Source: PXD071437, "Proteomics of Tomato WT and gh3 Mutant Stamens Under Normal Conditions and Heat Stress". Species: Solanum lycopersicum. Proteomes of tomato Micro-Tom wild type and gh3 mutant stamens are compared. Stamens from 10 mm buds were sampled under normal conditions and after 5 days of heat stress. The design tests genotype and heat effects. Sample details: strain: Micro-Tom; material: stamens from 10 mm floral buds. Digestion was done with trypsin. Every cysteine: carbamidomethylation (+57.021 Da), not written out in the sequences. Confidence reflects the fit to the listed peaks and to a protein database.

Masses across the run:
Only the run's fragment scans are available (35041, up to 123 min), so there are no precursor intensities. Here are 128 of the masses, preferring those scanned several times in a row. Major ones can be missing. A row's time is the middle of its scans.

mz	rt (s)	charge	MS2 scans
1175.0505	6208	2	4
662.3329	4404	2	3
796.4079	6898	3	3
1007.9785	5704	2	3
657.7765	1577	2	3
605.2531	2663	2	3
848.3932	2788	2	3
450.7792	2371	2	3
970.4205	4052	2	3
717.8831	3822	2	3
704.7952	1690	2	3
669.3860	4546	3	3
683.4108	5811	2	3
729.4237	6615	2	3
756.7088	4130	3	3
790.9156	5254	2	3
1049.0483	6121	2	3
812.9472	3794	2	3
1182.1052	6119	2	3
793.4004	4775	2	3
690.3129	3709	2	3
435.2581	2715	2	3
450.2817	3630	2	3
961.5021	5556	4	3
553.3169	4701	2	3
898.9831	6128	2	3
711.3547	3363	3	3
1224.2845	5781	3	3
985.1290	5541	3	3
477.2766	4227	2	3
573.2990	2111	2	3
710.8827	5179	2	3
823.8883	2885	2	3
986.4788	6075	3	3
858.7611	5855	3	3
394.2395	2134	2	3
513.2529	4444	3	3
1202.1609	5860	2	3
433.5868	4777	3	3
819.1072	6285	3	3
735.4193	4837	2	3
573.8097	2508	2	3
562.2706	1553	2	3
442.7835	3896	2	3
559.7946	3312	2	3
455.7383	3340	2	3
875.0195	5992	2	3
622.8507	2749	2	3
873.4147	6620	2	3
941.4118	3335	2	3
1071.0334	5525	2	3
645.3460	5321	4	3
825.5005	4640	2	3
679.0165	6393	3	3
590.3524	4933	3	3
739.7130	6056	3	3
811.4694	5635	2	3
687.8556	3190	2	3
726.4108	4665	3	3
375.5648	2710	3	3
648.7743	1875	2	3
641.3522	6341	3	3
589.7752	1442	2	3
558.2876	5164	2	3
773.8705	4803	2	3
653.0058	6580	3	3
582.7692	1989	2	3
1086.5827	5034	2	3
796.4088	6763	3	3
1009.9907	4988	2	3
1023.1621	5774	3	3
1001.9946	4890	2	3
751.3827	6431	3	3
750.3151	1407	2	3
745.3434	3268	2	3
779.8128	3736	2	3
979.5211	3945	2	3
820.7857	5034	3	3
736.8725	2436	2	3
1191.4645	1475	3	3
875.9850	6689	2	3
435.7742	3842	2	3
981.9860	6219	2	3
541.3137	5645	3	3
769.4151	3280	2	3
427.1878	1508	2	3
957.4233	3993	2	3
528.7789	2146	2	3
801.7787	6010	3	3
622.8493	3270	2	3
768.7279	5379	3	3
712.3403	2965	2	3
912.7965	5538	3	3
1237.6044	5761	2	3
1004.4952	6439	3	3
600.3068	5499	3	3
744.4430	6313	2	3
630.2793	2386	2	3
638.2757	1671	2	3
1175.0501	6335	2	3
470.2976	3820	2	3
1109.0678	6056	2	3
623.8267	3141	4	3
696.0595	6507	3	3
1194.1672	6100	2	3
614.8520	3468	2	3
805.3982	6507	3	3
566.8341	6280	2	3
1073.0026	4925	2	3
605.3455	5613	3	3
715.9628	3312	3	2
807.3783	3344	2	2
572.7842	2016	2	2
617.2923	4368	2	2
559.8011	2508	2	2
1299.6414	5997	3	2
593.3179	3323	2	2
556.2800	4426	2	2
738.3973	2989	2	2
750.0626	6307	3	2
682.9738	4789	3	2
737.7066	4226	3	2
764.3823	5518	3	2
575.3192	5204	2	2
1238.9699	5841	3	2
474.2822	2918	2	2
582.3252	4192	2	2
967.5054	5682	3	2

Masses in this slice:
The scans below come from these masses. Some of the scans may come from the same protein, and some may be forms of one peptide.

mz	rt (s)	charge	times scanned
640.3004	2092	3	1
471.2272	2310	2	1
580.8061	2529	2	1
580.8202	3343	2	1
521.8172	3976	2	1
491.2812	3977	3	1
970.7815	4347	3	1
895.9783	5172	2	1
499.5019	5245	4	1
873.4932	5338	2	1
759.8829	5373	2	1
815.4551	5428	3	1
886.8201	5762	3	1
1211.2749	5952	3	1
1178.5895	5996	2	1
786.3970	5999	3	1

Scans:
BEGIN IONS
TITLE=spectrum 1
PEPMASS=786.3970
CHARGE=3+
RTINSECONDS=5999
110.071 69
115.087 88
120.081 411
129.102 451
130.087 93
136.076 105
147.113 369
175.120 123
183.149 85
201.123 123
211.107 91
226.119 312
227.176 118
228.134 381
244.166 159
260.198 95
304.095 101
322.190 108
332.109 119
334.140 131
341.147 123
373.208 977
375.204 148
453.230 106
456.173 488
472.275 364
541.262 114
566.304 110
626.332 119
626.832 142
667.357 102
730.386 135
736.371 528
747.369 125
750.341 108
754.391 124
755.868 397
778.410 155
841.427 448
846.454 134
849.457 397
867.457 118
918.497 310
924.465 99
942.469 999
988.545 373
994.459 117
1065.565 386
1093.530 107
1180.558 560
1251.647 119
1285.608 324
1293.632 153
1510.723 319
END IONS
Match: VQFMLQVPQDDITSSTLMFR at M+1
Estimated confidence: 99%
Identified fragments: 175.120 = y1 +R, 322.190 = y2 +F, 453.230 = y3 +M, 566.304 = y4 +L, 667.357 = y5 +T, 754.391 = y6 +S, 841.427 = y7 +S, 942.469 = y8 +T, 1285.608 = y11 +DDI, 1510.723 = y13 +PQ, 755.868 = y13^2+, 228.134 = b2 +VQ, 375.204 = b3 +F, 846.454 = b7, 736.371 = y6-H2O, 924.465 = y8-H2O, 211.107 = b2-NH3, 341.147 = int(PQD), 456.173 = int(PQDD), 120.081 = immonium F

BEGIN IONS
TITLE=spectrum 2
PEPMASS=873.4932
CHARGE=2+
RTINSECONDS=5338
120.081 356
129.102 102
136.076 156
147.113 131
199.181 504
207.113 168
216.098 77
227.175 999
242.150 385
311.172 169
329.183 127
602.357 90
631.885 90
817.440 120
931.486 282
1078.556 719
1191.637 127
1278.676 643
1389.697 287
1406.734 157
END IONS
Match: ILIQSIFNNTGGEIVK
Estimated confidence: 99%
Identified fragments: 147.113 = y1 +K, 602.357 = y6, 817.440 = y8 +NT, 931.486 = y9 +N, 1078.556 = y10 +F, 1191.637 = y11 +I, 1278.676 = y12 +S, 1406.734 = y13 +Q, 227.175 = b2 +IL, 129.102 = y1-H2O, 1389.697 = y13-NH3, 199.181 = a2, 216.098 = int(QS), 242.150 = int(IQ), 311.172 = int(IQS-H2O), 329.183 = int(IQS), 120.081 = immonium F

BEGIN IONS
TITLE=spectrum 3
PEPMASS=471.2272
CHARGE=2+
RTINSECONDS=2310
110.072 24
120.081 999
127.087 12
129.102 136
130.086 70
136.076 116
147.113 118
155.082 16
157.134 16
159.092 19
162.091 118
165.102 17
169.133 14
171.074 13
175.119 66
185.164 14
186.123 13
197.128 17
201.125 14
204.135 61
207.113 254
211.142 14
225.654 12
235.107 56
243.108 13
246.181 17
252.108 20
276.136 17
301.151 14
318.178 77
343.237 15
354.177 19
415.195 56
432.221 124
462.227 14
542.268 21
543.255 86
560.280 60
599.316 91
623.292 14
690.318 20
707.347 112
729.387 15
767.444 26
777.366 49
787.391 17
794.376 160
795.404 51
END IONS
Match: FSFQNNGK
Estimated confidence: 99%
Identified fragments: 147.113 = y1 +K, 204.135 = y2 +G, 318.178 = y3 +N, 432.221 = y4 +N, 560.280 = y5 +Q, 707.347 = y6 +F, 354.177 = y6^2+, 794.376 = y7 +S, 235.107 = b2 +FS, 129.102 = y1-H2O, 130.086 = y1-NH3, 186.123 = y2-H2O, 301.151 = y3-NH3, 415.195 = y4-NH3, 543.255 = y5-NH3, 690.318 = y6-NH3, 207.113 = a2, 462.227 = precursor-H2O^2+, 243.108 = int(QN), 276.136 = int(FQ), 120.081 = immonium F

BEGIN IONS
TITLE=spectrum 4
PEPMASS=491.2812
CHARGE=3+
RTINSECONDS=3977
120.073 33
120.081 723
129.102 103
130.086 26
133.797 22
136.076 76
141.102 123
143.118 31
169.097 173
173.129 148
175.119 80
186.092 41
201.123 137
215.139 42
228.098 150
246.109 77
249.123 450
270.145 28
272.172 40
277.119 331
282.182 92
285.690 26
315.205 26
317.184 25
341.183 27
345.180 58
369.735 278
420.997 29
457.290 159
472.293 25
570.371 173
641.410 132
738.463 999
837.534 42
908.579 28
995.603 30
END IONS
Match: FELSSAVPAIGKPR
Estimated confidence: 99%
Identified fragments: 175.119 = y1 +R, 272.172 = y2 +P, 457.290 = y4 +GK, 570.371 = y5 +I, 285.690 = y5^2+, 641.410 = y6 +A, 738.463 = y7 +P, 369.735 = y7^2+, 837.534 = y8 +V, 995.603 = y10 +SA, 277.119 = b2 +FE, 249.123 = a2, 141.102 = int(PA-CO), 169.097 = int(PA), 173.129 = int(LS-CO), 201.123 = int(LS), 228.098 = int(SSA-H2O), 246.109 = int(SSA), 282.182 = int(PAI), 345.180 = int(SSAV), 120.081 = immonium F

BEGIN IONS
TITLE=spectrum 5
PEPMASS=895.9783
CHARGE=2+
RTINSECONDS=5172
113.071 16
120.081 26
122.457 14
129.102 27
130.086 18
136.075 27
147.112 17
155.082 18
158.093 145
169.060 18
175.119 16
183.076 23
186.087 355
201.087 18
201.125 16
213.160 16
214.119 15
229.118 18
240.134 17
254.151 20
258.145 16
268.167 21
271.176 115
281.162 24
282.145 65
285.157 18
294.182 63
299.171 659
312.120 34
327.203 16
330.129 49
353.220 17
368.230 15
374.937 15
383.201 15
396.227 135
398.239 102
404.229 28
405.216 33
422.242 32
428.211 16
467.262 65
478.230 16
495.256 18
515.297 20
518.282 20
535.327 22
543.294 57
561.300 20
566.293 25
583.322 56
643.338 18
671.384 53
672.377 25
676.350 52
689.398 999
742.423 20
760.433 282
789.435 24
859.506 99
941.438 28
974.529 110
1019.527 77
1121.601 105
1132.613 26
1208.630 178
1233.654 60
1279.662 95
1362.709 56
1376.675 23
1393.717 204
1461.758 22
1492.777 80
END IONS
Match: NALVNASFDVAPGLQFK
Estimated confidence: 99%
Identified fragments: 147.112 = y1 +K, 294.182 = y2 +F, 422.242 = y3 +Q, 535.327 = y4 +L, 689.398 = y6 +PG, 760.433 = y7 +A, 859.506 = y8 +V, 974.529 = y9 +D, 1121.601 = y10 +F, 561.300 = y10^2+, 1208.630 = y11 +S, 1279.662 = y12 +A, 1393.717 = y13 +N, 1492.777 = y14 +V, 186.087 = b2 +NA, 299.171 = b3 +L, 398.239 = b4 +V, 583.322 = b6 +NA, 129.102 = y1-H2O, 130.086 = y1-NH3, 404.229 = y3-H2O, 405.216 = y3-NH3, 672.377 = y6-NH3, 1376.675 = y13-NH3, 169.060 = b2-NH3, 281.162 = b3-H2O, 282.145 = b3-NH3, 495.256 = b5-NH3, 566.293 = b6-NH3, 158.093 = a2, 271.176 = a3, 155.082 = int(PG), 213.160 = int(LV), 214.119 = int(VN), 268.167 = int(VAP), 285.157 = int(VNA), 327.203 = int(LVN), 543.294 = int(PGLQF), 120.081 = immonium F

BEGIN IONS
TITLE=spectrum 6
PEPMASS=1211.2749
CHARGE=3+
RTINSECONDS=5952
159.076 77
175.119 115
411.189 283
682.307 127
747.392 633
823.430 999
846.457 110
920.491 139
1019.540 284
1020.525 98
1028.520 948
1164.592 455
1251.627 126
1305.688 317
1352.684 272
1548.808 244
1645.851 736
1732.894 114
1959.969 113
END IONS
Match: SPPNPNSLIVSAQPSSPPESPPVTSGGGFVPAAWFR
Estimated confidence: 90%
Identified fragments: 175.119 = y1 +R, 747.392 = y6, 846.457 = y7 +V, 1164.592 = y11, 1251.627 = y12 +S, 1352.684 = y13 +T, 1548.808 = y15 +PV, 1645.851 = y16 +P, 823.430 = y16^2+, 1732.894 = y17 +S, 1028.520 = y20^2+ +PPE, 920.491 = b9, 1019.540 = b10 +V, 1305.688 = b13 +SAQ, 159.076 = int(SA), 411.189 = int(SPPE)

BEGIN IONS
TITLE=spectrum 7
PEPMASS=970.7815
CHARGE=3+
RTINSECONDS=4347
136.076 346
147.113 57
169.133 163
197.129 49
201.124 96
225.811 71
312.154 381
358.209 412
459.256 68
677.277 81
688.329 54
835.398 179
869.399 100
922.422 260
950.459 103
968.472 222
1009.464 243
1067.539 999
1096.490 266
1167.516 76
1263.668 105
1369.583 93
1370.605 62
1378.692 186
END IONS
Match: DLLSSDHTVVPVDYSDASSSFDNTPNK
Estimated confidence: 99%
Identified fragments: 147.113 = y1 +K, 358.209 = y3 +PN, 459.256 = y4 +T, 688.329 = y6 +DN, 835.398 = y7 +F, 922.422 = y8 +S, 1009.464 = y9 +S, 1096.490 = y10 +S, 1167.516 = y11 +A, 1369.583 = y13 +SD, 869.399 = b8, 968.472 = b9 +V, 1067.539 = b10 +V, 1263.668 = b12 +PV, 1378.692 = b13 +D, 950.459 = b9-H2O, 201.124 = a2, 169.133 = int(VP-CO), 197.129 = int(VP), 312.154 = int(PVD), 677.277 = int(PVDYSD), 136.076 = immonium Y

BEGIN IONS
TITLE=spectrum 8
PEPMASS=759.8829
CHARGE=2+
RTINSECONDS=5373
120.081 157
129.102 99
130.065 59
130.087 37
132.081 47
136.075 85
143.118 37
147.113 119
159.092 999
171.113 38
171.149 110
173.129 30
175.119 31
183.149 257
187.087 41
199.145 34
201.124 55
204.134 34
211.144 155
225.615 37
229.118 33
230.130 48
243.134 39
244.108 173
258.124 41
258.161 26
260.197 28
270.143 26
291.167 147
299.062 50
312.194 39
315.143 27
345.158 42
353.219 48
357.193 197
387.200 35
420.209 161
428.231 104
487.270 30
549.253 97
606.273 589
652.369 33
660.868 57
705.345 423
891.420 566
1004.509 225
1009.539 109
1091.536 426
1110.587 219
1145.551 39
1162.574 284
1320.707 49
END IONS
Match: LGWASLWVGEESGK
Estimated confidence: 99%
Identified fragments: 147.113 = y1 +K, 204.134 = y2 +G, 291.167 = y3 +S, 420.209 = y4 +E, 549.253 = y5 +E, 606.273 = y6 +G, 705.345 = y7 +V, 891.420 = y8 +W, 1004.509 = y9 +L, 1091.536 = y10 +S, 1162.574 = y11 +A, 171.113 = b2 +LG, 357.193 = b3 +W, 428.231 = b4 +A, 129.102 = y1-H2O, 130.087 = y1-NH3, 1145.551 = y11-NH3, 143.118 = a2, 173.129 = int(SL-CO), 201.124 = int(SL), 230.130 = int(WA-CO), 244.108 = int(GW), 258.124 = int(WA), 315.143 = int(GWA), 345.158 = int(WAS), 159.092 = immonium W

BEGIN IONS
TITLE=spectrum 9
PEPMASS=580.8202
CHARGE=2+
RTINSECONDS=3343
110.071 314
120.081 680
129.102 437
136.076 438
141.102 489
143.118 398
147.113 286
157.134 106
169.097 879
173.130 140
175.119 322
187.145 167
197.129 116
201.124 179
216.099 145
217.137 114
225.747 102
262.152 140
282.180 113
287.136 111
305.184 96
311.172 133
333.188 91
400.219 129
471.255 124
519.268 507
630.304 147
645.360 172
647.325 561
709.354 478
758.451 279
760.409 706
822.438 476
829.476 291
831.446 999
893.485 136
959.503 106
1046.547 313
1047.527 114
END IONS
Match: LSQALQWASR at M+1
Estimated confidence: 90%
Identified fragments: 175.119 = y1 +R, 262.152 = y2 +S, 333.188 = y3 +A, 519.268 = y4 +W, 647.325 = y5 +Q, 760.409 = y6 +L, 831.446 = y7 +A, 959.503 = y8 +Q, 1046.547 = y9 +S, 201.124 = b2 +LS, 400.219 = b4 +QA, 630.304 = y5-NH3, 471.255 = y8-H2O^2+, 311.172 = b3-H2O, 173.130 = a2, 287.136 = int(SQA)

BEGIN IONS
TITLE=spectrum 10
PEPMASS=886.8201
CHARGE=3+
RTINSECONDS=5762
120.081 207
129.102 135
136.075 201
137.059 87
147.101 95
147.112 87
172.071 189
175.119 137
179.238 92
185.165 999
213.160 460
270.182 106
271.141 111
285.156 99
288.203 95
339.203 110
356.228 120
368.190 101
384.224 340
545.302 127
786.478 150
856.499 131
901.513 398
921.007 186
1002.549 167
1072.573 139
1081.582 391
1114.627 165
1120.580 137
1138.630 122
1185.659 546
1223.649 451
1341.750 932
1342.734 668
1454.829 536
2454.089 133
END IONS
Match: IVGNLGTYESAVLGVANVDKLQELR
Estimated confidence: 99%
Identified fragments: 175.119 = y1 +R, 288.203 = y2 +L, 545.302 = y4 +QE, 786.478 = y6 +KL, 901.513 = y7 +D, 1114.627 = y9 +NV, 1185.659 = y10 +A, 1341.750 = y12 +GV, 1454.829 = y13 +L, 856.499 = y16^2+ +SAV, 921.007 = y17^2+ +E, 1002.549 = y18^2+ +Y, 1081.582 = y20^2+ +GT, 1223.649 = y23^2+ +GNL, 213.160 = b2 +IV, 270.182 = b3 +G, 384.224 = b4 +N, 1072.573 = y20-H2O^2+, 185.165 = a2, 356.228 = a4, 172.071 = int(GN), 271.141 = int(VGN), 285.156 = int(GNL), 136.075 = immonium Y

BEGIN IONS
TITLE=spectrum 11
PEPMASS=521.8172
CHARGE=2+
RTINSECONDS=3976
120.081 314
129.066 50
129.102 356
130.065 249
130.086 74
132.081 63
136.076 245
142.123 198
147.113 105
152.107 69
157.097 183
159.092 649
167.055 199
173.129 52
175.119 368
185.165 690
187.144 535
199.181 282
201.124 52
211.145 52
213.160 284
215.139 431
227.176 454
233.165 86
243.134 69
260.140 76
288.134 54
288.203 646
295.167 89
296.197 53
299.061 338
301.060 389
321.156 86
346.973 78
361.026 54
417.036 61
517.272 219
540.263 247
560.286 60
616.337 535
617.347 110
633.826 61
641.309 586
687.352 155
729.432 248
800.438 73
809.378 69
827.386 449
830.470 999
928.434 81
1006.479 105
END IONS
Match: LVTLVNDLR
Estimated confidence: 99%
Identified fragments: 175.119 = y1 +R, 288.203 = y2 +L, 517.272 = y4 +ND, 616.337 = y5 +V, 729.432 = y6 +L, 830.470 = y7 +T, 213.160 = b2 +LV, 296.197 = b3-H2O, 185.165 = a2
Apparently also in the isolation window: LTWTAMYR (2+, m/z 521.26): 215.139 = b2, 540.263 = y4, 641.309 = y5, 827.386 = y6, 928.434 = y7

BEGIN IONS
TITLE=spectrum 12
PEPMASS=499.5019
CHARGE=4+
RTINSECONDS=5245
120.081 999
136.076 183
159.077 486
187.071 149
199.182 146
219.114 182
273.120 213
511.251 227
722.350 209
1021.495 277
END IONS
Match: GEFAASNAIIDALCHHLR
Estimated confidence: 60%
Alternative assignments: other (confidence 40%)
Identified fragments: 722.350 = y5, 1021.495 = y8 +DAL, 511.251 = y8^2+, 187.071 = b2 +GE, 159.077 = a2, 219.114 = int(FA), 273.120 = int(ASN), 120.081 = immonium F

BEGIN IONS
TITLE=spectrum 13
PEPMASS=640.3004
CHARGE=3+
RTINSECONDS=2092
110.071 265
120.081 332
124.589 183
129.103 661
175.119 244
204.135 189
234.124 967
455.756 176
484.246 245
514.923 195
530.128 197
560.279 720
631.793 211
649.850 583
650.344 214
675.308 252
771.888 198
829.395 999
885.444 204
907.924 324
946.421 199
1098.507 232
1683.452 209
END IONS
Match: NFDEDERKPLDGSSGPR
Estimated confidence: 90%
Identified fragments: 175.119 = y1 +R, 560.279 = y6, 675.308 = y7 +D, 885.444 = y9 +PL, 649.850 = y12^2+ +ERK, 771.888 = y14^2+ +ED, 514.923 = y14^3+, 829.395 = y15^2+ +D, 234.124 = a2, 120.081 = immonium F

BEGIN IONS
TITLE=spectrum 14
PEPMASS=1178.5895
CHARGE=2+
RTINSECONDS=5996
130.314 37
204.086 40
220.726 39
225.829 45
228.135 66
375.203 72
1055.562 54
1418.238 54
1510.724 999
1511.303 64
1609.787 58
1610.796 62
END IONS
Match: VQFMLQVPQDDITSSTLMFR
Estimated confidence: 90%
Identified fragments: 1055.562 = y9, 1510.724 = y13, 1609.787 = y14 +V, 228.135 = b2 +VQ, 375.203 = b3 +F, 1610.796 = y14 isotope

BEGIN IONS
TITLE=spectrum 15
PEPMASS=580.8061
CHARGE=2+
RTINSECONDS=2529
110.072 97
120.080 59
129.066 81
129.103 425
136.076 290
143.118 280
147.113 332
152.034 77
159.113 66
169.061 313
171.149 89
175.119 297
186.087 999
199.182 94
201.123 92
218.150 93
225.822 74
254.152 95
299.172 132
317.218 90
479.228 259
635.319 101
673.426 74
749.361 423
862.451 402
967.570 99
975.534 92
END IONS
Match: GQILNGVCTAK
Estimated confidence: 99%
Identified fragments: 147.113 = y1 +K, 218.150 = y2 +A, 479.228 = y4 +CT, 635.319 = y6 +GV, 749.361 = y7 +N, 862.451 = y8 +L, 975.534 = y9 +I, 186.087 = b2 +GQ, 299.172 = b3 +I, 129.103 = y1-H2O, 201.123 = y2-NH3, 169.061 = b2-NH3

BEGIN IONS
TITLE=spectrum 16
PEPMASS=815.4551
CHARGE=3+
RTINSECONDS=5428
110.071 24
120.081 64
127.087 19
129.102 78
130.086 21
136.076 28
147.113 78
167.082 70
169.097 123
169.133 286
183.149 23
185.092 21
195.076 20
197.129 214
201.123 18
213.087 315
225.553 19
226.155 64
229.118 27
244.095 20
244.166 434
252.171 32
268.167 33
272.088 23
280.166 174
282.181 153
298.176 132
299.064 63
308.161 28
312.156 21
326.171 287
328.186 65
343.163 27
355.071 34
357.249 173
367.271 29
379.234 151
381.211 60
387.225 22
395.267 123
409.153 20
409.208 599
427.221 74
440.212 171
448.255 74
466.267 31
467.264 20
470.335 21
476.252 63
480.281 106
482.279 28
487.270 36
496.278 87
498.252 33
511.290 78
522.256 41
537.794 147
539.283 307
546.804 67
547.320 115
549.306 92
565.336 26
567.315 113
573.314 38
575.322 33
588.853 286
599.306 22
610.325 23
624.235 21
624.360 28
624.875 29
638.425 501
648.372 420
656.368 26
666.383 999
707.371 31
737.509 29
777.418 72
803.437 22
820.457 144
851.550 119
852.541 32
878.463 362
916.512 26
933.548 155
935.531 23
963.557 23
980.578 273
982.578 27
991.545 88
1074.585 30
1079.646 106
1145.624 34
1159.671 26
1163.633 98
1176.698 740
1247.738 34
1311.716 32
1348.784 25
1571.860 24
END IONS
Match: no reliable match

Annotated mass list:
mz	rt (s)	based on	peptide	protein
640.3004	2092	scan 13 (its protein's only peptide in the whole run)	NFDEDERKPLDGSSGPR	Uncharacterized protein (A0A3Q7F4S0) (rests on one peptide)
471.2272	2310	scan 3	FSFQNNGK	Outer envelope pore protein 37, chloroplastic (A0A3Q7FY64)
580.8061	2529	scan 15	GQILNGVCTAK	Outer envelope pore protein 37, chloroplastic (A0A3Q7FY64)
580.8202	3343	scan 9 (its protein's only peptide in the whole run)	LSQALQWASR at M+1	Saccharopine dehydrogenase NADP binding domain-containing protein (A0A3Q7F934) (rests on one peptide)
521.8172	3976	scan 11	LVTLVNDLR	Hydroxyproline-rich glycoprotein family protein (A0A3Q7FZE6)
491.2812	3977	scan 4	FELSSAVPAIGKPR	Outer envelope pore protein 37, chloroplastic (A0A3Q7FY64)
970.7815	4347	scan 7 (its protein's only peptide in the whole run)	DLLSSDHTVVPVDYSDASSSFDNTPNK	DNA-directed RNA polymerase RpoA/D/Rpb3-type domain-containing protein (A0A3Q7H7H6) (rests on one peptide)
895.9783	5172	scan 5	NALVNASFDVAPGLQFK	Outer envelope pore protein 37, chloroplastic (A0A3Q7FY64)
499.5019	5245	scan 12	GEFAASNAIIDALCHHLR (uncertain)	Hydroxyproline-rich glycoprotein family protein (A0A3Q7FZE6), if the peptide is right
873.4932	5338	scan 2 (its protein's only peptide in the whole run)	ILIQSIFNNTGGEIVK	Calcium-transporting ATPase (A0A3Q7H1K0) (rests on one peptide)
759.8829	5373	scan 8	LGWASLWVGEESGK	Outer envelope pore protein 37, chloroplastic (A0A3Q7FY64)
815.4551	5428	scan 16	unknown	-
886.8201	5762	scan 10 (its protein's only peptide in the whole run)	IVGNLGTYESAVLGVANVDKLQELR	Saccharopine dehydrogenase NADP binding domain-containing protein (A0A3Q7F934) (rests on one peptide)
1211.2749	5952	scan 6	SPPNPNSLIVSAQPSSPPESPPVTSGGGFVPAAWFR	Outer envelope pore protein 37, chloroplastic (A0A3Q7FY64)
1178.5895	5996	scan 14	VQFMLQVPQDDITSSTLMFR	Outer envelope pore protein 37, chloroplastic (A0A3Q7FY64)
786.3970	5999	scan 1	VQFMLQVPQDDITSSTLMFR at M+1	Outer envelope pore protein 37, chloroplastic (A0A3Q7FY64)

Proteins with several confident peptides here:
- Scans 1, 3, 4, 5, 6, 8, 14 and 15: 7 peptides of Outer envelope pore protein 37, chloroplastic (LOC101254189, A0A3Q7FY64). These scans cover residues 10-45, 80-87, 112-128, 153-166, 201-211, 290-303 and 313-332 of its 339 residues.
- Scans 9 and 10: 2 peptides of Saccharopine dehydrogenase NADP binding domain-containing protein (LOC101268241, A0A3Q7F934). These scans cover residues 54-63 and 189-213 of its 451 residues.